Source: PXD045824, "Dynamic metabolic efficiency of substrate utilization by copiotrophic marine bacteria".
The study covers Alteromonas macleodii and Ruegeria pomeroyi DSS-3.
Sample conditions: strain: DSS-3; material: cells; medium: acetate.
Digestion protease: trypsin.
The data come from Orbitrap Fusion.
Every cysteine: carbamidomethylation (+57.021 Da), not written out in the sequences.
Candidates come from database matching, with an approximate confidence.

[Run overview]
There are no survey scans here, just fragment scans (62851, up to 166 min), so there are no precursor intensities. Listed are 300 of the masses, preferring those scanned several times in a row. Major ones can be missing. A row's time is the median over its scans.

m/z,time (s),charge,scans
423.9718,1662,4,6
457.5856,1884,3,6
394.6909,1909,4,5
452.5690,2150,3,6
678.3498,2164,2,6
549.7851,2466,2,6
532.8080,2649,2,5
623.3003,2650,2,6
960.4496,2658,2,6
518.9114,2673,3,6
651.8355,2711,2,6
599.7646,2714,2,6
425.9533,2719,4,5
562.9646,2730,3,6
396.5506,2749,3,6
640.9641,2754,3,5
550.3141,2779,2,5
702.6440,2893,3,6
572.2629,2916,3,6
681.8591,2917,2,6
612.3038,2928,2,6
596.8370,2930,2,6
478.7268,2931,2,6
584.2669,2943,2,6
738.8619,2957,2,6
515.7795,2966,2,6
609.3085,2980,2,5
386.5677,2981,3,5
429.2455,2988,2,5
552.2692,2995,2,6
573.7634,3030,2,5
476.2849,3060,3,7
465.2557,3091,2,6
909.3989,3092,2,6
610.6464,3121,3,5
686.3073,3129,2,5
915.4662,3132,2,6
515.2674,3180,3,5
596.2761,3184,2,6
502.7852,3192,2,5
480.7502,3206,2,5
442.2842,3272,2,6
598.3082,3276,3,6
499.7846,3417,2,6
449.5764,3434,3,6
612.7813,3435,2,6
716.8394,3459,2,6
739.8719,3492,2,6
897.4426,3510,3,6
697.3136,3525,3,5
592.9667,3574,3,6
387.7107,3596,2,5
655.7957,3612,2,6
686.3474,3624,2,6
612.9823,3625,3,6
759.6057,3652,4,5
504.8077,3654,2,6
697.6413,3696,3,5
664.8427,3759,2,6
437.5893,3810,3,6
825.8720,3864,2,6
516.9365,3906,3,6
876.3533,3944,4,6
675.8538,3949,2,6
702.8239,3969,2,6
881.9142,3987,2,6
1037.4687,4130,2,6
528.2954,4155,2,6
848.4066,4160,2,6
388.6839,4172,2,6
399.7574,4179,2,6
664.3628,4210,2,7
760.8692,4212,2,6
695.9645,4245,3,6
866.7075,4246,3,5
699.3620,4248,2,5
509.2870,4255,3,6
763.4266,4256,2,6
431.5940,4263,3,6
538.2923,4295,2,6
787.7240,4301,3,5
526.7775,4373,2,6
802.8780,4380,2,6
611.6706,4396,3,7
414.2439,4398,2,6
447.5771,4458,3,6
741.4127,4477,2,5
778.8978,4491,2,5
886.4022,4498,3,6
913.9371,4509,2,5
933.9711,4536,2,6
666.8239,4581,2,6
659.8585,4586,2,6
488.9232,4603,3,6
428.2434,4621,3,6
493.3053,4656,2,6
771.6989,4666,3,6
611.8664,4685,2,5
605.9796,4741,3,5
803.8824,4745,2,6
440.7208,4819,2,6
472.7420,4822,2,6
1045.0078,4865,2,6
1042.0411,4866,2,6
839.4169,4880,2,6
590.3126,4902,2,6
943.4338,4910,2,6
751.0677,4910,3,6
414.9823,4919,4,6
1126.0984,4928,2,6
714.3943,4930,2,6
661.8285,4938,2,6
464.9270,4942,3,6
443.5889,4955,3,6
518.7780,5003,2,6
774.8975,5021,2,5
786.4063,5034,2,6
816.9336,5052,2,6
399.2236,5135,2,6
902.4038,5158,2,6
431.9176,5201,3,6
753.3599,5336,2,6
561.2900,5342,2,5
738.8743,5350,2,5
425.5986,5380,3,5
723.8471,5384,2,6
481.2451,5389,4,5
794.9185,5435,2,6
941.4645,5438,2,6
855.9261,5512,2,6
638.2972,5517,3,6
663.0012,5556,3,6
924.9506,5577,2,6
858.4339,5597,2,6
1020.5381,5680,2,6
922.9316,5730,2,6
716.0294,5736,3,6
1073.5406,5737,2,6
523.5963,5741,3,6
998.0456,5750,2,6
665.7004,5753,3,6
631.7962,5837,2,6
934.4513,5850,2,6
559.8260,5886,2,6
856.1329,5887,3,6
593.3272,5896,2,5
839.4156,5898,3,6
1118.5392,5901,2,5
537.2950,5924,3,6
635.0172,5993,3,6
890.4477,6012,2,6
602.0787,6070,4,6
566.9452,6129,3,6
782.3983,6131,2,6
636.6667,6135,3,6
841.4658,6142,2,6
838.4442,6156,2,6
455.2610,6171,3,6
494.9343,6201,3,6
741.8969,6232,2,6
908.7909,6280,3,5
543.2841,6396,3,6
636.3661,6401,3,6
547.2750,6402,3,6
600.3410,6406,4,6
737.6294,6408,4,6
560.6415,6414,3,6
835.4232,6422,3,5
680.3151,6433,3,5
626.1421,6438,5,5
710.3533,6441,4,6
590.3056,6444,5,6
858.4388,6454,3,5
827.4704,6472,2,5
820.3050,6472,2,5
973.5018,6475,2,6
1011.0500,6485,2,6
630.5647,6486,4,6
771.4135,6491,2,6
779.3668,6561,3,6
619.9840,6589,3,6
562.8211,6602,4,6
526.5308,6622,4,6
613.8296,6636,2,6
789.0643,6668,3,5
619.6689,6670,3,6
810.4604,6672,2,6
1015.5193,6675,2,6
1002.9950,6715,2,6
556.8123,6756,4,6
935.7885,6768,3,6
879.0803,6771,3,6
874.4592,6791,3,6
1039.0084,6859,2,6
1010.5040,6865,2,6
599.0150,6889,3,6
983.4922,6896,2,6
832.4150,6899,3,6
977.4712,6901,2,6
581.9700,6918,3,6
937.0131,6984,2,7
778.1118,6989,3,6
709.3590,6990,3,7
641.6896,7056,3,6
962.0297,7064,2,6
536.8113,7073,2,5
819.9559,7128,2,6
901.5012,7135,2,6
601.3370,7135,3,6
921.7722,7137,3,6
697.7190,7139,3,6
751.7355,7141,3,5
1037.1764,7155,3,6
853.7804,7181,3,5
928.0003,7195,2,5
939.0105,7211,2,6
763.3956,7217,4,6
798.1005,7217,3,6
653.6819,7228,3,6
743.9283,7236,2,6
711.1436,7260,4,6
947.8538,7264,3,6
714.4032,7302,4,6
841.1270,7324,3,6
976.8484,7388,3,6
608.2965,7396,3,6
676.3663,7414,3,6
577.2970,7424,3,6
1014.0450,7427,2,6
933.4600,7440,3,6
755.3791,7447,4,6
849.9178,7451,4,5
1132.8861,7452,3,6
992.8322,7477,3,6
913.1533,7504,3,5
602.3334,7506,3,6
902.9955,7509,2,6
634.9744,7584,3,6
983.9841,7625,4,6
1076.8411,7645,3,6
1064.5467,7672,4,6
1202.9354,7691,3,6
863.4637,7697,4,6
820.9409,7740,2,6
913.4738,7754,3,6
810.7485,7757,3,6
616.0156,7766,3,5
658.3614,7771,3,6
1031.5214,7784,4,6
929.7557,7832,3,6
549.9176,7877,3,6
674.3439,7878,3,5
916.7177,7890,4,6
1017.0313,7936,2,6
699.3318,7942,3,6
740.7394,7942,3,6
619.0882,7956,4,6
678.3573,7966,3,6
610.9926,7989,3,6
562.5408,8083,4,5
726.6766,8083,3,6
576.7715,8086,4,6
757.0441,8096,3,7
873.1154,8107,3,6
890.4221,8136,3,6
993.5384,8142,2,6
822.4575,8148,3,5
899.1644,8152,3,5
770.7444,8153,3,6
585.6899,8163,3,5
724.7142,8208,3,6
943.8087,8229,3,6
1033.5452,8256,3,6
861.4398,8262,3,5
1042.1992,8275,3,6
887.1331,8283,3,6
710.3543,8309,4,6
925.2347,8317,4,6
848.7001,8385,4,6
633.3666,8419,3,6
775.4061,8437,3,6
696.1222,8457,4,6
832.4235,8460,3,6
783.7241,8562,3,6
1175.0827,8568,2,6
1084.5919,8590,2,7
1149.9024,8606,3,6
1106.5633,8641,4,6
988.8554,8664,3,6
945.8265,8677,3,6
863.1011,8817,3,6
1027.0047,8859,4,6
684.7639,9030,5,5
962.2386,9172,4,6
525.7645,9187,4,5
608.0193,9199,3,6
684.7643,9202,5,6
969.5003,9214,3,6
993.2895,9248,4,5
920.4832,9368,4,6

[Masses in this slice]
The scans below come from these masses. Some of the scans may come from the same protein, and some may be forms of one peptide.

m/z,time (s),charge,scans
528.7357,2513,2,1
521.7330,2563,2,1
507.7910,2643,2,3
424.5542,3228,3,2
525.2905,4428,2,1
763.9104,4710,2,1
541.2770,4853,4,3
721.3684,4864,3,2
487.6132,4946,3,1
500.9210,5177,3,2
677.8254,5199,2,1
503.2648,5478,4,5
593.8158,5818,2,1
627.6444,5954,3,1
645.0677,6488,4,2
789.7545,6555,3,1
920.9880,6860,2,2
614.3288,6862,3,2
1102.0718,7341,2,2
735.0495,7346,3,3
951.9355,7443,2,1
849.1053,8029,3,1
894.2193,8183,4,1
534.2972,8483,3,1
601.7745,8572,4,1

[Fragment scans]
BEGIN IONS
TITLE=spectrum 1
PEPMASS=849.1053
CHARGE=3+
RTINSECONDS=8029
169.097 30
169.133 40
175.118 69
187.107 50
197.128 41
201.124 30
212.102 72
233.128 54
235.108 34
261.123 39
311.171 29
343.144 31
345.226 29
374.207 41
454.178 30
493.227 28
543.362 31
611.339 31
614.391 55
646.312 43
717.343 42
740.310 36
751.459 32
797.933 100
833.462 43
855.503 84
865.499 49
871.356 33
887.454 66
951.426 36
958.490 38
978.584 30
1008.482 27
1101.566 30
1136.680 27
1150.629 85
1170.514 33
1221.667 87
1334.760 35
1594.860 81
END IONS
Interpreted peaks: internal AP (169.097), a2 (169.133), y1 (175.118), b2 (197.128), internal PN (212.102), internal PY-CO (233.128), internal YA (235.108), internal PY (261.123), b3 (311.171), internal PNM (343.144), internal PYL (374.207), y5 (543.362), y12^2+ (611.339), y6 (614.391), b7 (717.343), y7 (751.459), y15^2+ (797.933), y16^2+ (833.462), y8 (865.499), b9 (951.426), y9 (978.584), y11 (1150.629), y12 (1221.667), y13 (1334.760), y15 (1594.860)
Proposed sequence: VPNMGAFYAPYLAGDINHAAAILR
Probability: 99%

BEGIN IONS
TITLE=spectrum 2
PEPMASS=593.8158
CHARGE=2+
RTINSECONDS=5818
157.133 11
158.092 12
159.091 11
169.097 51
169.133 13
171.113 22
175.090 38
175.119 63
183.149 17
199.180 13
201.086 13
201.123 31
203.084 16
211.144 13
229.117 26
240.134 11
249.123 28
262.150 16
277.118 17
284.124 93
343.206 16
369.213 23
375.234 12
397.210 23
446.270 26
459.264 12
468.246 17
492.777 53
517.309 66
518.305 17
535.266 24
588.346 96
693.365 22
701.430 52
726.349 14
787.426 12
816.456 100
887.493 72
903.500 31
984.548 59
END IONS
Interpreted peaks: y1-NH3 (158.092), internal AP (169.097), a2 (175.090), y1 (175.119), internal LS (201.123), b2 (203.084), internal DL (229.117), internal APA (240.134), y2 (262.150), internal PAD (284.124), y3 (375.234), internal PADL (397.210), y4 (446.270), internal PADLA (468.246), y10^2+ (492.777), y5 (517.309), y6 (588.346), y7 (701.430), y8 (816.456), y9 (887.493), y10 (984.548)
Proposed sequence: MAPADLAAALSR
Probability: 99%

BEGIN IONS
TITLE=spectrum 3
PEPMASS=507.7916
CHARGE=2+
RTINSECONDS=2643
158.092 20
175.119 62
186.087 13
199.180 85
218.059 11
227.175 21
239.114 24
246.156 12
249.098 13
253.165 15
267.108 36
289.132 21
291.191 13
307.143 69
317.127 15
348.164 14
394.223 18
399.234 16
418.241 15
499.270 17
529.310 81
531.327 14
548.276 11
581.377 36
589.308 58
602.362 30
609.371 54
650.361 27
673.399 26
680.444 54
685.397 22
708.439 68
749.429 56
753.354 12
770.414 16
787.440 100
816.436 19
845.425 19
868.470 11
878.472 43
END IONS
Interpreted peaks: b2-NH3 (253.165), y2-H2O (289.132), y2 (307.143), b3 (399.234), a5 (581.377), b5 (609.371), a6 (680.444), b6 (708.439), b7 (868.470)
Proposed sequence: LREPIVCK
Probability: 99%
Probably co-isolated: LINAAIKDR (2+), giving y1 (175.119), b2 (227.175), y3 (418.241), y4 (531.327), y5 (602.362), y6 (673.399), y7 (787.440)

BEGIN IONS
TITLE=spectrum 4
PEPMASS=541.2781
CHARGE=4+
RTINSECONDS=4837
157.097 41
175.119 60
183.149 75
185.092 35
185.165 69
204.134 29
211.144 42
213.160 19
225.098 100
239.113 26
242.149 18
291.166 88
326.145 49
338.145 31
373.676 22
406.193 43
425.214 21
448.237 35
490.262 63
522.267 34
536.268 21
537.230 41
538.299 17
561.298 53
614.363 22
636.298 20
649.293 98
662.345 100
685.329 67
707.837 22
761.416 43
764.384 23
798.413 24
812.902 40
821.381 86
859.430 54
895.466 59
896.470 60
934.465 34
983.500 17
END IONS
Interpreted peaks: a2 (185.165), y2 (204.134), b2 (213.160), y3 (291.166), internal SHT (326.145), y7-H2O^2+ (373.676), y4 (406.193), internal VSHT (425.214), y10^2+ (536.268), y5 (537.230), b5 (538.299), y6 (636.298), y13^2+ (707.837), y15^2+ (812.902), y8 (821.381), y9 (934.465)
Proposed sequence: IVSHTPIEVDHLGQVMDSGK
Probability: 99%
Probably co-isolated: EAHPDVPIVTASLDR (3+), giving y1 (175.119), b3 (338.145), y4 (490.262), y5 (561.298), b6 (649.293), y6 (662.345), y7 (761.416), b8 (859.430)

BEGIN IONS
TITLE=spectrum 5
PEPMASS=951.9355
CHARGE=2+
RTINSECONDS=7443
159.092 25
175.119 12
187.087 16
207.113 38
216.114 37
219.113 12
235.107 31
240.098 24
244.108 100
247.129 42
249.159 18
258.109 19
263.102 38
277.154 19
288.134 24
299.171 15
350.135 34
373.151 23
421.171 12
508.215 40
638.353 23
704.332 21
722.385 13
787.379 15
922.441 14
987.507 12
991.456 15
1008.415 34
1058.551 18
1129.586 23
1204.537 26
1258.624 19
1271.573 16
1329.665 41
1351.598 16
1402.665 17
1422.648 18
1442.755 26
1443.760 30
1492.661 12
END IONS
Interpreted peaks: immonium W (159.092), a2 (216.114), b2 (244.108), y2 (247.129), internal SFD (350.135), b3 (373.151), internal ASFD (421.171), internal PSDHA (508.215), b9 (1008.415), b11 (1204.537), b12 (1351.598), y13 (1402.665), b13 (1422.648), b14-NH3 (1492.661)
Proposed sequence: GWEQPSDHAPVFASFDL
Probability: 99%
Probably co-isolated: YLGQIAEAADEAAIEAIR (2+), giving y1 (175.119), b2 (277.154), y9 (987.507), y10 (1058.551), y11 (1129.586), y12 (1258.624), y13 (1329.665), y14 (1442.755)

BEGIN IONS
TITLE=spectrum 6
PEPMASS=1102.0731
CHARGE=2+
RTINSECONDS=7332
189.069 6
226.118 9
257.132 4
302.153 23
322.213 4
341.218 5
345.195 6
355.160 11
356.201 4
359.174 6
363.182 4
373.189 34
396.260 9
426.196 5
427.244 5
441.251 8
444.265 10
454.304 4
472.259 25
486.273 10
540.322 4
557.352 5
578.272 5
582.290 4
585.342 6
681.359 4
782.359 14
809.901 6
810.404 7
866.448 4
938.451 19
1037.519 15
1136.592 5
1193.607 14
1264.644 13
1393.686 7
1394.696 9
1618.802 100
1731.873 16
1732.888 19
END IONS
Interpreted peaks: b2 (189.069), internal PQ (226.118), b3 (302.153), a4 (345.195), internal PQE (355.160), y3 (363.182), b4 (373.189), internal PQEA (426.196), a5 (444.265), b5 (472.259), y6 (578.272), internal PQEAGV (582.290), b6 (585.342), y8 (782.359), y17^2+ (809.901), y17^2+ isotope (810.404), y18^2+ (866.448), y10 (938.451), y11 (1037.519), y12 (1136.592), y13 (1193.607), y14 (1264.644), y15 (1393.686), y15 isotope (1394.696), y17 (1618.802), y18 (1731.873), y18 isotope (1732.888)
Proposed sequence: GMLAVLPQEAGVVGVGFGSAGMR
Probability: 99%

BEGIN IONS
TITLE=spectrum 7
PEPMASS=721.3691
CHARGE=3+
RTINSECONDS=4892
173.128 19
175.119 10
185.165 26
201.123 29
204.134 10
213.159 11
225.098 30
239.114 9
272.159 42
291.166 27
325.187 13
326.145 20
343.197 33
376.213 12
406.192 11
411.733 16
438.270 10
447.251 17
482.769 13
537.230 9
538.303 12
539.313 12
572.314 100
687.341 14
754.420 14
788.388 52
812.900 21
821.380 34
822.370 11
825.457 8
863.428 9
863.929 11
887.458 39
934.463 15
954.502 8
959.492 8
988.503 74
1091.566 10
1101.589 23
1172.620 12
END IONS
The same neutral mass as scan 4, in a different charge state. The peaks in common include that scan's b5, y2, y3, y4, y5, y8, y9 and y15^2+.
Interpreted peaks: a2 (185.165), y2 (204.134), b2 (213.159), y3 (291.166), internal SHT (326.145), y4 (406.192), y5 (537.230), b5 (538.303), y15^2+ (812.900), y8 (821.380), y16^2+ (863.428), y16^2+ isotope (863.929), y9 (934.463), b10 (1091.566)
Proposed sequence: IVSHTPIEVDHLGQVMDSGK
Probability: 99%

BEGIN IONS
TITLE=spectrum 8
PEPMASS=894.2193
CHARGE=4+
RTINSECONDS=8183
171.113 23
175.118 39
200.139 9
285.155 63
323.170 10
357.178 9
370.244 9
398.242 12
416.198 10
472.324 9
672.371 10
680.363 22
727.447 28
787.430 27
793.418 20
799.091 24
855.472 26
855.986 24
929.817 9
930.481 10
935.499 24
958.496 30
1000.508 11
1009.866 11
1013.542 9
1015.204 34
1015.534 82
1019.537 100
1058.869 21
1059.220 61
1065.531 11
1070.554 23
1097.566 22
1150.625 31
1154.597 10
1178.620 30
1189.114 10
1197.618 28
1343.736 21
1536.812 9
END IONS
Interpreted peaks: no ion series assigned
Proposed sequence: unknown

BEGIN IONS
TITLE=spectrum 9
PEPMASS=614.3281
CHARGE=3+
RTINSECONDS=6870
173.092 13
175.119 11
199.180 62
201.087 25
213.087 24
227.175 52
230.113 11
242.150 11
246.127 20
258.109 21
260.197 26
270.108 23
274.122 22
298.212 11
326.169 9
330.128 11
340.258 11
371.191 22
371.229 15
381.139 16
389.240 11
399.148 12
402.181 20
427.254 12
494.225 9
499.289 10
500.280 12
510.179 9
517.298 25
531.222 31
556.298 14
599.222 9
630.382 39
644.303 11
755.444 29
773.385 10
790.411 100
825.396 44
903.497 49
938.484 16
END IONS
Interpreted peaks: internal AE-CO (173.092), a2 (199.180), internal AE (201.087), internal PD (213.087), b2 (227.175), internal QE-CO (230.113), internal LQ (242.150), internal LC-CO (246.127), internal QE (258.109), y2 (260.197), internal GPD (270.108), internal LC (274.122), b3 (298.212), internal PDI (326.169), internal AEE (330.128), internal LQE (371.191), y3-H2O (371.229), y3 (389.240), internal EGPD (399.148), internal CLQ (402.181), b4 (427.254), y4-H2O (499.289), y4 (517.298), internal CLQE (531.222), b5 (556.298), y5 (630.382), y6-NH3 (773.385), y6 (790.411), b8 (825.396), y7 (903.497), b9 (938.484)
Proposed sequence: LLAEEGPDILCLQEIK
Probability: 99%

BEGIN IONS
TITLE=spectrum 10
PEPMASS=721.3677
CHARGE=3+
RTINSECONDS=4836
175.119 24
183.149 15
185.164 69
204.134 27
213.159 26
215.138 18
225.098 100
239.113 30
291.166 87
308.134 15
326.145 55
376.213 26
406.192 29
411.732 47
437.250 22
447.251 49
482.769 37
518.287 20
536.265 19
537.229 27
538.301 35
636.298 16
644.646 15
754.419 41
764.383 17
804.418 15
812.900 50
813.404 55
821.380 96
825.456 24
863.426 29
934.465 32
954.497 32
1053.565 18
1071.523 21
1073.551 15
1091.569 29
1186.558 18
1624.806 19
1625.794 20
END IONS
The same neutral mass as scan 4, in a different charge state and at about the same time. Shared peaks include scan 4's y3, y4, y5, y6, y8, y9, y10^2+ and y15^2+.
Interpreted peaks: a2 (185.164), y2 (204.134), b2 (213.159), internal SH (225.098), internal HT (239.113), y3 (291.166), internal SHT-H2O (308.134), internal SHT (326.145), y4 (406.192), b4 (437.250), y10^2+ (536.265), y5 (537.229), b5 (538.301), y6 (636.298), y14^2+ (764.383), y15^2+ (812.900), y15^2+ isotope (813.404), y8 (821.380), y16^2+ (863.426), y9 (934.465), y10 (1071.523), b10-H2O (1073.551), b10 (1091.569), y11 (1186.558), y15 (1624.806)
Proposed sequence: IVSHTPIEVDHLGQVMDSGK
Probability: 99%
Probably co-isolated: AARPAAAAAAAAAAVEAPQVSAPR (3+), giving y1 (175.119), y7 (754.419), y8 (825.456), y9 (954.497), y10 (1053.565)

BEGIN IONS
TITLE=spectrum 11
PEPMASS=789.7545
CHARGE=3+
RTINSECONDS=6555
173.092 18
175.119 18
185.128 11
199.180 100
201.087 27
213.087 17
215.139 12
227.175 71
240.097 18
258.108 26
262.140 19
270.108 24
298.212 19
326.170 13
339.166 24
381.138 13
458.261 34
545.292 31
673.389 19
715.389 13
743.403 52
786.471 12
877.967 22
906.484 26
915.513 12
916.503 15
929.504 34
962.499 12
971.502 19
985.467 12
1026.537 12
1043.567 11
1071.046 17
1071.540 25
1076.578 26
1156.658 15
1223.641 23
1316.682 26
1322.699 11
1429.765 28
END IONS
Against scan 9, this peptide measures about 526.28 Da heavier. Recurring here: scan 9's b2 and b3. Shifted by that mass: scan 9's y2 to 786.471 (y7 here), y3 to 915.513 (y8 here), y4 to 1043.567 (y9 here), y5 to 1156.658 (y10 here), y6 to 1316.682 (y11 here).
Interpreted peaks: internal AE-CO (173.092), internal LA (185.128), a2 (199.180), internal AE (201.087), internal PD (213.087), b2 (227.175), internal QE-H2O (240.097), internal QE (258.108), y2 (262.140), internal GPD (270.108), b3 (298.212), internal PDI (326.170), y4 (458.261), y5 (545.292), y6 (673.389), y12^2+ (715.389), y7 (786.471), y15^2+ (877.967), y16^2+ (906.484), y8 (915.513), y17-NH3^2+ (962.499), y9-NH3 (1026.537), y9 (1043.567), y19^2+ (1071.046), y19^2+ isotope (1071.540), y10 (1156.658), y11 (1316.682), y12 (1429.765)
Proposed sequence: LLAEEGPDILCLQEIKSPVDK
Probability: 99%

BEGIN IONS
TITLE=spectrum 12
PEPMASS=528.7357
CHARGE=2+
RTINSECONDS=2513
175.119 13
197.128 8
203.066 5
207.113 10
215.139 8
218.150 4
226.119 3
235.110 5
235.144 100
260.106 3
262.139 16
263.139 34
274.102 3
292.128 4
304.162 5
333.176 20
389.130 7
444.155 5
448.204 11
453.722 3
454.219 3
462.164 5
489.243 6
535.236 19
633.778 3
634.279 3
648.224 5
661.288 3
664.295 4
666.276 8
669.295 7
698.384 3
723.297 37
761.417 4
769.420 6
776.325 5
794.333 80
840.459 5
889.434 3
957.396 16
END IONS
Interpreted peaks: internal SD (203.066), a2 (235.144), internal AGM (260.106), y2 (262.139), b2 (263.139), internal SDA (274.102), internal YAG (292.128), y3 (333.176), internal SDAD (389.130), y4 (448.204), y5 (535.236), y6 (666.276), y7 (723.297), y8-H2O (776.325), y8 (794.333), y9 (957.396)
Proposed sequence: VYAGMSDADK
Probability: 99%

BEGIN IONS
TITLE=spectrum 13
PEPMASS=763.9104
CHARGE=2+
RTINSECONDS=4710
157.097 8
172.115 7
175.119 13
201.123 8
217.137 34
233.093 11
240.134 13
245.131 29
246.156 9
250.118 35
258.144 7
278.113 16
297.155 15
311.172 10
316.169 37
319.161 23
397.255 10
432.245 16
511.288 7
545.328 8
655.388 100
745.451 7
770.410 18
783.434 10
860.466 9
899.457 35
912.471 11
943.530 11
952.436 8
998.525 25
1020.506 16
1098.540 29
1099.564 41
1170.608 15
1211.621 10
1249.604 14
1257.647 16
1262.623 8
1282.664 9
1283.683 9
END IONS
Interpreted peaks: b2 (157.097), y1 (175.119), internal LS (201.123), internal GLS-H2O (240.134), y2 (246.156), internal GLS (258.144), internal PQA (297.155), b6-H2O (511.288), y6 (655.388), y7 (770.410), y8 (899.457), y9 (998.525), y10 (1099.564), y11 (1170.608), y12 (1257.647)
Proposed sequence: VGLSATVEDPQAIAR
Probability: 99%
Probably co-isolated: NYTQCDSLLIGDK (2+), giving b2 (278.113), y3 (319.161), y4 (432.245), y5 (545.328), y8 (860.466), y9 (1020.506), y11 (1249.604)

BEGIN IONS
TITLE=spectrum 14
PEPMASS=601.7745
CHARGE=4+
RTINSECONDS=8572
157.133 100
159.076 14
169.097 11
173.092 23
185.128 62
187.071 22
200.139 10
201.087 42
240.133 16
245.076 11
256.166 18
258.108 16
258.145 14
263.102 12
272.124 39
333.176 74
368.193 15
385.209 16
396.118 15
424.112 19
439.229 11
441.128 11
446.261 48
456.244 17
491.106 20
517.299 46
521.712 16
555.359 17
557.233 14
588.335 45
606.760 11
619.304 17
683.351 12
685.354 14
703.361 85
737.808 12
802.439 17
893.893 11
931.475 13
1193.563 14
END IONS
Interpreted peaks: no ion series assigned
Proposed sequence: unidentified

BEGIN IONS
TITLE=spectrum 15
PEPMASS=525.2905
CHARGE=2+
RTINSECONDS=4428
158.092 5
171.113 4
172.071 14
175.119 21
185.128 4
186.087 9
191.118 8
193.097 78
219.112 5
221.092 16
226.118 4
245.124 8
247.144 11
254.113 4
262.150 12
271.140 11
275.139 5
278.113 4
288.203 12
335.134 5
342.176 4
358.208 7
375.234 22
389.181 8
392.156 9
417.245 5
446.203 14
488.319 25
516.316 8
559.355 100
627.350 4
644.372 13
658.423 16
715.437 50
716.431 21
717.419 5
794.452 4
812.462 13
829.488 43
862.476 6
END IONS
Interpreted peaks: y1-NH3 (158.092), internal VA (171.113), internal NG (172.071), y1 (175.119), internal AI (185.128), a2 (193.097), b2 (221.092), y2-NH3 (245.124), y2 (262.150), internal NGV (271.140), internal YN (278.113), b3 (335.134), internal NGVA (342.176), y3-NH3 (358.208), y3 (375.234), b4 (392.156), y4 (488.319), y5 (559.355), y6 (658.423), y8-NH3 (812.462), y8 (829.488)
Proposed sequence: GYNGVAILSR
Probability: 99%
Probably co-isolated: GGAFAQVELR (2+), giving b3 (186.087), y2 (288.203), y3 (417.245), y4 (516.316), y5 (644.372), y7 (862.476)

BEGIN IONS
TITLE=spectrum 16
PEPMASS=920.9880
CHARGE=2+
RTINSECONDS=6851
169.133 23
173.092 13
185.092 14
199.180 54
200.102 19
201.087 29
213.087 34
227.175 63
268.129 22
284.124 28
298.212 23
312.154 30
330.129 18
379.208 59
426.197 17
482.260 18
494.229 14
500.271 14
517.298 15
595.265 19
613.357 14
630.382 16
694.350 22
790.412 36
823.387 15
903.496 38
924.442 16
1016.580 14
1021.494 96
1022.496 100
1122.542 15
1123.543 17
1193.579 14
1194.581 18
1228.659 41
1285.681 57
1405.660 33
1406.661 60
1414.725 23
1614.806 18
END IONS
The same neutral mass as scan 9, in a different charge state and at about the same time. Recurring here: that scan's b2, b3, y4, y5, y6 and y7.
Interpreted peaks: a2 (199.180), b2 (227.175), internal EGP (284.124), b3 (298.212), internal AEE (330.129), y4-NH3 (500.271), y4 (517.298), y5-NH3 (613.357), y5 (630.382), y6 (790.412), y7 (903.496), y8 (1016.580), b11-H2O (1193.579), b11-H2O isotope (1194.581), y10 (1228.659), y11 (1285.681), y12 (1414.725), y14 (1614.806)
Proposed sequence: LLAEEGPDILCLQEIK
Probability: 99%

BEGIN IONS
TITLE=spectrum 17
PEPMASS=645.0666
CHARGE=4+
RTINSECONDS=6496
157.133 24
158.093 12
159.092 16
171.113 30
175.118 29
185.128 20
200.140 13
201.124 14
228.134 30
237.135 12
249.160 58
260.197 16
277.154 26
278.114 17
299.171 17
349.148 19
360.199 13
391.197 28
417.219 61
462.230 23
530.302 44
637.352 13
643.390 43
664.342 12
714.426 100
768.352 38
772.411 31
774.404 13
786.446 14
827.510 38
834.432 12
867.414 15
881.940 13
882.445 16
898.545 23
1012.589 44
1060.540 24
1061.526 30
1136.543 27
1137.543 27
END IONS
Interpreted peaks: immonium W (159.092), b2 (237.135), b7 (768.352), y13^2+ (774.404), y7 (834.432), b8 (867.414), y9 (1060.540), y18-NH3^2+ (1061.526)
Proposed sequence: HVDSTLDVYMVKEPEWTDALTK
Probability: 90%

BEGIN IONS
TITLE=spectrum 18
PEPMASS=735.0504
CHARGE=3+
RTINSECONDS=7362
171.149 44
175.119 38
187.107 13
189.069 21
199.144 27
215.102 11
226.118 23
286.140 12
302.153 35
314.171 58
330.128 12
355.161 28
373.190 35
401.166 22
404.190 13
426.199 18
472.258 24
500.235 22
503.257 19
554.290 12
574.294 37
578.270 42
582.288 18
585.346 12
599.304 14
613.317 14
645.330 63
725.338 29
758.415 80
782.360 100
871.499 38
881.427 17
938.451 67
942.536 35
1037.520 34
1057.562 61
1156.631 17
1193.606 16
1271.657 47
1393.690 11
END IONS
Same neutral mass as scan 6, in a different charge state and at about the same time. Recurring here: scan 6's b5, b6, y6, y8, y10, y11, y13 and y15.
Interpreted peaks: y1 (175.119), b2 (189.069), b3 (302.153), internal PQE (355.161), b4 (373.190), internal PQEA (426.199), b5 (472.258), y6 (578.270), internal PQEAGV (582.288), b6 (585.346), y7 (725.338), y8 (782.360), y9 (881.427), y10 (938.451), y11 (1037.520), y13 (1193.606), y15 (1393.690)
Proposed sequence: GMLAVLPQEAGVVGVGFGSAGMR
Probability: 99%
Probably co-isolated: VVDVDAILAAVNDR (2+), giving b2 (199.144), b3 (314.171), y3 (404.190), y4 (503.257), y5 (574.294), b6 (599.304), y6 (645.330), y7 (758.415), y8 (871.499), y9 (942.536), y10 (1057.562), y11 (1156.631), y12 (1271.657)

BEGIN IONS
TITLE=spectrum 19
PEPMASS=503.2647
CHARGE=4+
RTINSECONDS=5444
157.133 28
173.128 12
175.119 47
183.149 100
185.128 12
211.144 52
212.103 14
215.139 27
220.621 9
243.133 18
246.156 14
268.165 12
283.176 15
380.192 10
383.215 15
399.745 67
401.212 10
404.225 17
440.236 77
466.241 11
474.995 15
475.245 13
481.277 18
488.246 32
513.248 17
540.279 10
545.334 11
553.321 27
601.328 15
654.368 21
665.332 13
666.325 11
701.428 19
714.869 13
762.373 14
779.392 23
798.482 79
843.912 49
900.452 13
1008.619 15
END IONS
Interpreted peaks: y1 (175.119), a2 (183.149), b2 (211.144), internal TL (215.139), y4^2+ (220.621), internal IE (243.133), y2 (246.156), y3 (383.215), y4 (440.236), y17^4+ (474.995), y17^4+ isotope (475.245), y5 (553.321), y6 (654.368), y12^2+ (665.332), y13^2+ (714.869), y14^2+ (779.392), y15^2+ (843.912), y16^2+ (900.452)
Proposed sequence: LPIEEVGREDFATLGHAR
Probability: 99%
Probably co-isolated: EHLPIDVVISPER (3+), giving b3 (380.192), y3 (401.212), y4 (488.246), y5 (601.328)

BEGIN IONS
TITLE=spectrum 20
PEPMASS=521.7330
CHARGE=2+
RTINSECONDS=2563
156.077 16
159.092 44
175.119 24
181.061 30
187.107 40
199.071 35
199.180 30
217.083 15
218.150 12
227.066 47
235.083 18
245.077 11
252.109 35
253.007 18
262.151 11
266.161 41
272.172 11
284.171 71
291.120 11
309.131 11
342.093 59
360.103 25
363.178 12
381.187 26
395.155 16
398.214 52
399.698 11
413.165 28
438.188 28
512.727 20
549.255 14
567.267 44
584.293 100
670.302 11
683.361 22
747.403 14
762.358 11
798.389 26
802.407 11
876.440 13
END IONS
Interpreted peaks: immonium W (159.092), a2 (217.083), b2-H2O (227.066), b2 (245.077), internal NH (252.109), y2-H2O (266.161), y2 (284.171), b3-H2O (342.093), b3 (360.103), y3-NH3 (381.187), y3 (398.214), y6^2+ (399.698), internal WNH (438.188), p-H2O^2+ (512.727), y4-NH3 (567.267), y4 (584.293), y5 (683.361), y6 (798.389)
Proposed sequence: EDDVWNHK
Probability: 99%

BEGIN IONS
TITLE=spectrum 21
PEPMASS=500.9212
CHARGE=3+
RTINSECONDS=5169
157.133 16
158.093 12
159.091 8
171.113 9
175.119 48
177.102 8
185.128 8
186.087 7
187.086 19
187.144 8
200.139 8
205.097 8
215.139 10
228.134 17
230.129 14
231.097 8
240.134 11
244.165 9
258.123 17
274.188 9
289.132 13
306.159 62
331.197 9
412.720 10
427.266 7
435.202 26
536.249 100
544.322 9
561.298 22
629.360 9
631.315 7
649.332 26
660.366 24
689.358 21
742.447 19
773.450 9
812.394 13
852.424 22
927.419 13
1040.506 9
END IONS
Interpreted peaks: y1-NH3 (158.093), y1 (175.119), a2 (177.102), internal GQ (186.087), b2-H2O (187.086), internal LT-CO (187.144), b2 (205.097), internal LT (215.139), internal TE (231.097), y2-NH3 (289.132), y2 (306.159), internal GQKL (427.266), y3 (435.202), y4 (536.249), y5 (649.332), b6 (689.358), y6 (812.394), b7 (852.424), y7 (927.419), y8 (1040.506)
Proposed sequence: FGQKLDYLTEMR
Probability: 99%

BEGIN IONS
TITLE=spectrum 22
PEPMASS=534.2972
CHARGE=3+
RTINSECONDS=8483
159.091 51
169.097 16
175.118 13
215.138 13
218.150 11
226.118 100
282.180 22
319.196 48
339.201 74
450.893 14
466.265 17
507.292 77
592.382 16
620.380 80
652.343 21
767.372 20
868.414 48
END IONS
Interpreted peaks: immonium W (159.091), internal PA (169.097), internal LT (215.138), y2 (218.150), b2 (226.118), internal LPA (282.180), y3 (319.196), b3 (339.201), y4 (466.265), b5 (507.292), a6 (592.382), b6 (620.380), y5 (652.343), y6 (767.372), y7 (868.414)
Proposed sequence: PQLPALLTDWFTAK
Probability: 99%

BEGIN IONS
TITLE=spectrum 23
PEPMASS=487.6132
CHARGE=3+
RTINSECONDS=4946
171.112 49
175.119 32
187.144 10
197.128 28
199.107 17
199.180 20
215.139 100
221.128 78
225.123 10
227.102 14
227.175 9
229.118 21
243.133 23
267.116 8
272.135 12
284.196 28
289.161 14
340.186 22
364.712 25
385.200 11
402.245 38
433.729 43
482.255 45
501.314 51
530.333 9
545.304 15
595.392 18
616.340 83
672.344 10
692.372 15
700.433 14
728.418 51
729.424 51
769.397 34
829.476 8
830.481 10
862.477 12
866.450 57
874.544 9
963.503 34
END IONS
Interpreted peaks: b2 (171.112), b3 (284.196), y6^2+ (385.200), y7^2+ (433.729), y8^2+ (482.255), y5 (672.344), y6 (769.397), y7 (866.450), y8 (963.503)
Proposed sequence: LGLITPPPHTWTK
Probability: 99%

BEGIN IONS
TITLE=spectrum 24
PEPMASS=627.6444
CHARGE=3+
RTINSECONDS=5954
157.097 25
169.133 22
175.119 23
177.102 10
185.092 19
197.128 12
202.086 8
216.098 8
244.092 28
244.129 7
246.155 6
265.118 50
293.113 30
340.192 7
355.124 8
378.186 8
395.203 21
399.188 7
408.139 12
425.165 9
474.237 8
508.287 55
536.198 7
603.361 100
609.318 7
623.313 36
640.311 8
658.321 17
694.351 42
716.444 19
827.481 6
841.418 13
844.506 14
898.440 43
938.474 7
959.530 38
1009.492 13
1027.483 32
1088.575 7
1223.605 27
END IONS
Interpreted peaks: a2 (157.097), internal PV-CO (169.133), y1 (175.119), b2 (185.092), internal PV (197.128), internal DK (244.129), y3 (395.203), b4 (399.188), internal VDKM (474.237), y4 (508.287), y5 (623.313), b6-H2O (640.311), b6 (658.321), y6 (694.351), y7 (841.418), y8 (898.440), y9 (1027.483), y11 (1223.605)
Proposed sequence: SPVDKMPVEGFADLGYR
Probability: 99%

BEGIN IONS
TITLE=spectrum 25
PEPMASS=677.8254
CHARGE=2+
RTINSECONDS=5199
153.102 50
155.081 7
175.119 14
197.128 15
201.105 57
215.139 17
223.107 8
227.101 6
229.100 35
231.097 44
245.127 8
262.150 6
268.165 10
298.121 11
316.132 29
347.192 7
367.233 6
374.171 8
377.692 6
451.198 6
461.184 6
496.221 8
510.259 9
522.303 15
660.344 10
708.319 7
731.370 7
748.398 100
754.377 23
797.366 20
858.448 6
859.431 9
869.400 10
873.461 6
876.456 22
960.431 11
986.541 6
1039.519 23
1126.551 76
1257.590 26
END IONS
Interpreted peaks: y1 (175.119), a2 (201.105), internal PE (227.101), b2 (229.100), y2-NH3 (245.127), y2 (262.150), b3-H2O (298.121), b3 (316.132), internal PEF (374.171), b4-H2O (461.184), y4 (522.303), y6-NH3 (731.370), y6 (748.398), y7-H2O (858.448), y7-NH3 (859.431), y7 (876.456), y8 (1039.519), y9 (1126.551), y10 (1257.590)
Proposed sequence: PMSYQPEFLSR
Probability: 90%

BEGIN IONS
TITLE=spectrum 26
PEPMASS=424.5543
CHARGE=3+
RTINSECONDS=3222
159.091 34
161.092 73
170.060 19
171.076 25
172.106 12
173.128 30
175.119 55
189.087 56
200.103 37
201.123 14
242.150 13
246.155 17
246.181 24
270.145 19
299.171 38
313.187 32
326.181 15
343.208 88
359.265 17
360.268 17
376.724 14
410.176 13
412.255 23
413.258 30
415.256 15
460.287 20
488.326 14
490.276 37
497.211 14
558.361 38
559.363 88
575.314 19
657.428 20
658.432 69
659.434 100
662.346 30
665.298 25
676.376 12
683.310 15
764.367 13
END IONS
Interpreted peaks: y3^2+ (172.106), y1 (175.119), y2 (246.155), y3-NH3 (326.181), y3 (343.208), b5 (410.176), y4 (490.276), b6 (497.211), b8-H2O (665.298), y6 (676.376), b8 (683.310), b9-H2O (764.367)
Proposed sequence: SGGAHSVSVFPAR
Probability: 99%

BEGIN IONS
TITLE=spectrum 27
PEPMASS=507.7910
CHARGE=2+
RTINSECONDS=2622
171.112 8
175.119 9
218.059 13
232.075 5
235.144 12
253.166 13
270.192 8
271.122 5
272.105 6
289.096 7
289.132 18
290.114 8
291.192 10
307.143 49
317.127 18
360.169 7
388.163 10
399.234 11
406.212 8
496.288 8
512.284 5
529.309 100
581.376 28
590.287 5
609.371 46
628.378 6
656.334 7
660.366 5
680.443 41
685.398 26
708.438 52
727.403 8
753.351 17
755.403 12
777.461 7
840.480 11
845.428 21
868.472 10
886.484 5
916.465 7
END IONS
Same precursor as scan 3 and at about the same time. Recurring here: scan 3's b3, b5, b6, b7 and y2.
Interpreted peaks: b2-NH3 (253.166), b2 (270.192), y2-H2O (289.132), y2-NH3 (290.114), y2 (307.143), b3 (399.234), y3 (406.212), b4 (496.288), a5 (581.376), b5 (609.371), a6 (680.443), b6 (708.438), a7 (840.480), b7 (868.472)
Proposed sequence: LREPIVCK
Probability: 99%

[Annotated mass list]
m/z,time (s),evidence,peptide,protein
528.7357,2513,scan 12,VYAGMSDADK,dctP
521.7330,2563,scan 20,EDDVWNHK,"Exodeoxyribonuclease III, putative (Q5LMY7)"
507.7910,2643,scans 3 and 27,LREPIVCK,"Exodeoxyribonuclease III, putative (Q5LMY7)"
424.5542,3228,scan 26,SGGAHSVSVFPAR,dctP
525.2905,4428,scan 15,GYNGVAILSR,"Exodeoxyribonuclease III, putative (Q5LMY7)"
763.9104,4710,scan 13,VGLSATVEDPQAIAR,"ATP-dependent helicase, DEAD/DEAH box family (Q5LNV5)"
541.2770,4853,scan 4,IVSHTPIEVDHLGQVMDSGK,"Exodeoxyribonuclease III, putative (Q5LMY7)"
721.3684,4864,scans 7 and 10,IVSHTPIEVDHLGQVMDSGK,"Exodeoxyribonuclease III, putative (Q5LMY7)"
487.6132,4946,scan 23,LGLITPPPHTWTK,dctP
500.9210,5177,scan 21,FGQKLDYLTEMR,"Exodeoxyribonuclease III, putative (Q5LMY7)"
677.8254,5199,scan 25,PMSYQPEFLSR,-
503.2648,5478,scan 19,LPIEEVGREDFATLGHAR,"Exodeoxyribonuclease III, putative (Q5LMY7)"
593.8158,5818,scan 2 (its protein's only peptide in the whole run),MAPADLAAALSR,Enoyl-CoA hydratase/isomerase family protein (Q5LVN4) (rests on one peptide)
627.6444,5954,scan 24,SPVDKMPVEGFADLGYR,"Exodeoxyribonuclease III, putative (Q5LMY7)"
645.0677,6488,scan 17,HVDSTLDVYMVKEPEWTDALTK,dctP
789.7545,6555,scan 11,LLAEEGPDILCLQEIKSPVDK,"Exodeoxyribonuclease III, putative (Q5LMY7)"
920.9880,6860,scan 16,LLAEEGPDILCLQEIK,"Exodeoxyribonuclease III, putative (Q5LMY7)"
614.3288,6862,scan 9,LLAEEGPDILCLQEIK,"Exodeoxyribonuclease III, putative (Q5LMY7)"
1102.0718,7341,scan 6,GMLAVLPQEAGVVGVGFGSAGMR,dctP
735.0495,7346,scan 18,GMLAVLPQEAGVVGVGFGSAGMR,dctP
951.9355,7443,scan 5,GWEQPSDHAPVFASFDL,"Exodeoxyribonuclease III, putative (Q5LMY7)"
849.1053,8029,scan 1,VPNMGAFYAPYLAGDINHAAAILR,dctP
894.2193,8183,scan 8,unassigned,-
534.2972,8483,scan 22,PQLPALLTDWFTAK,"ATP-dependent helicase, DEAD/DEAH box family (Q5LNV5)"
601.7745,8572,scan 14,unassigned,-

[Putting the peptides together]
- Scans 1, 6, 12, 17, 18, 23 and 26: 6 peptides of Solute-binding protein SPO1773 (dctP, Q5LSJ5). These scans cover residues 31-43, 56-68, 99-122, 128-150, 245-254 and 264-285 of its 327 residues.
- Scans 3, 4, 5, 7, 9, 10, 11, 15, 16, 19, 20, 21, 24 and 27: 10 peptides of Exodeoxyribonuclease III, putative (SPO3425, Q5LMY7). These scans cover residues 15-55, 64-91, 123-134, 157-164, 169-188 and 246-262 of its 262 residues.
- Scans 13 and 22: 2 peptides of ATP-dependent helicase, DEAD/DEAH box family (SPO3098, Q5LNV5). These scans cover residues 2-15 and 180-194 of its 802 residues.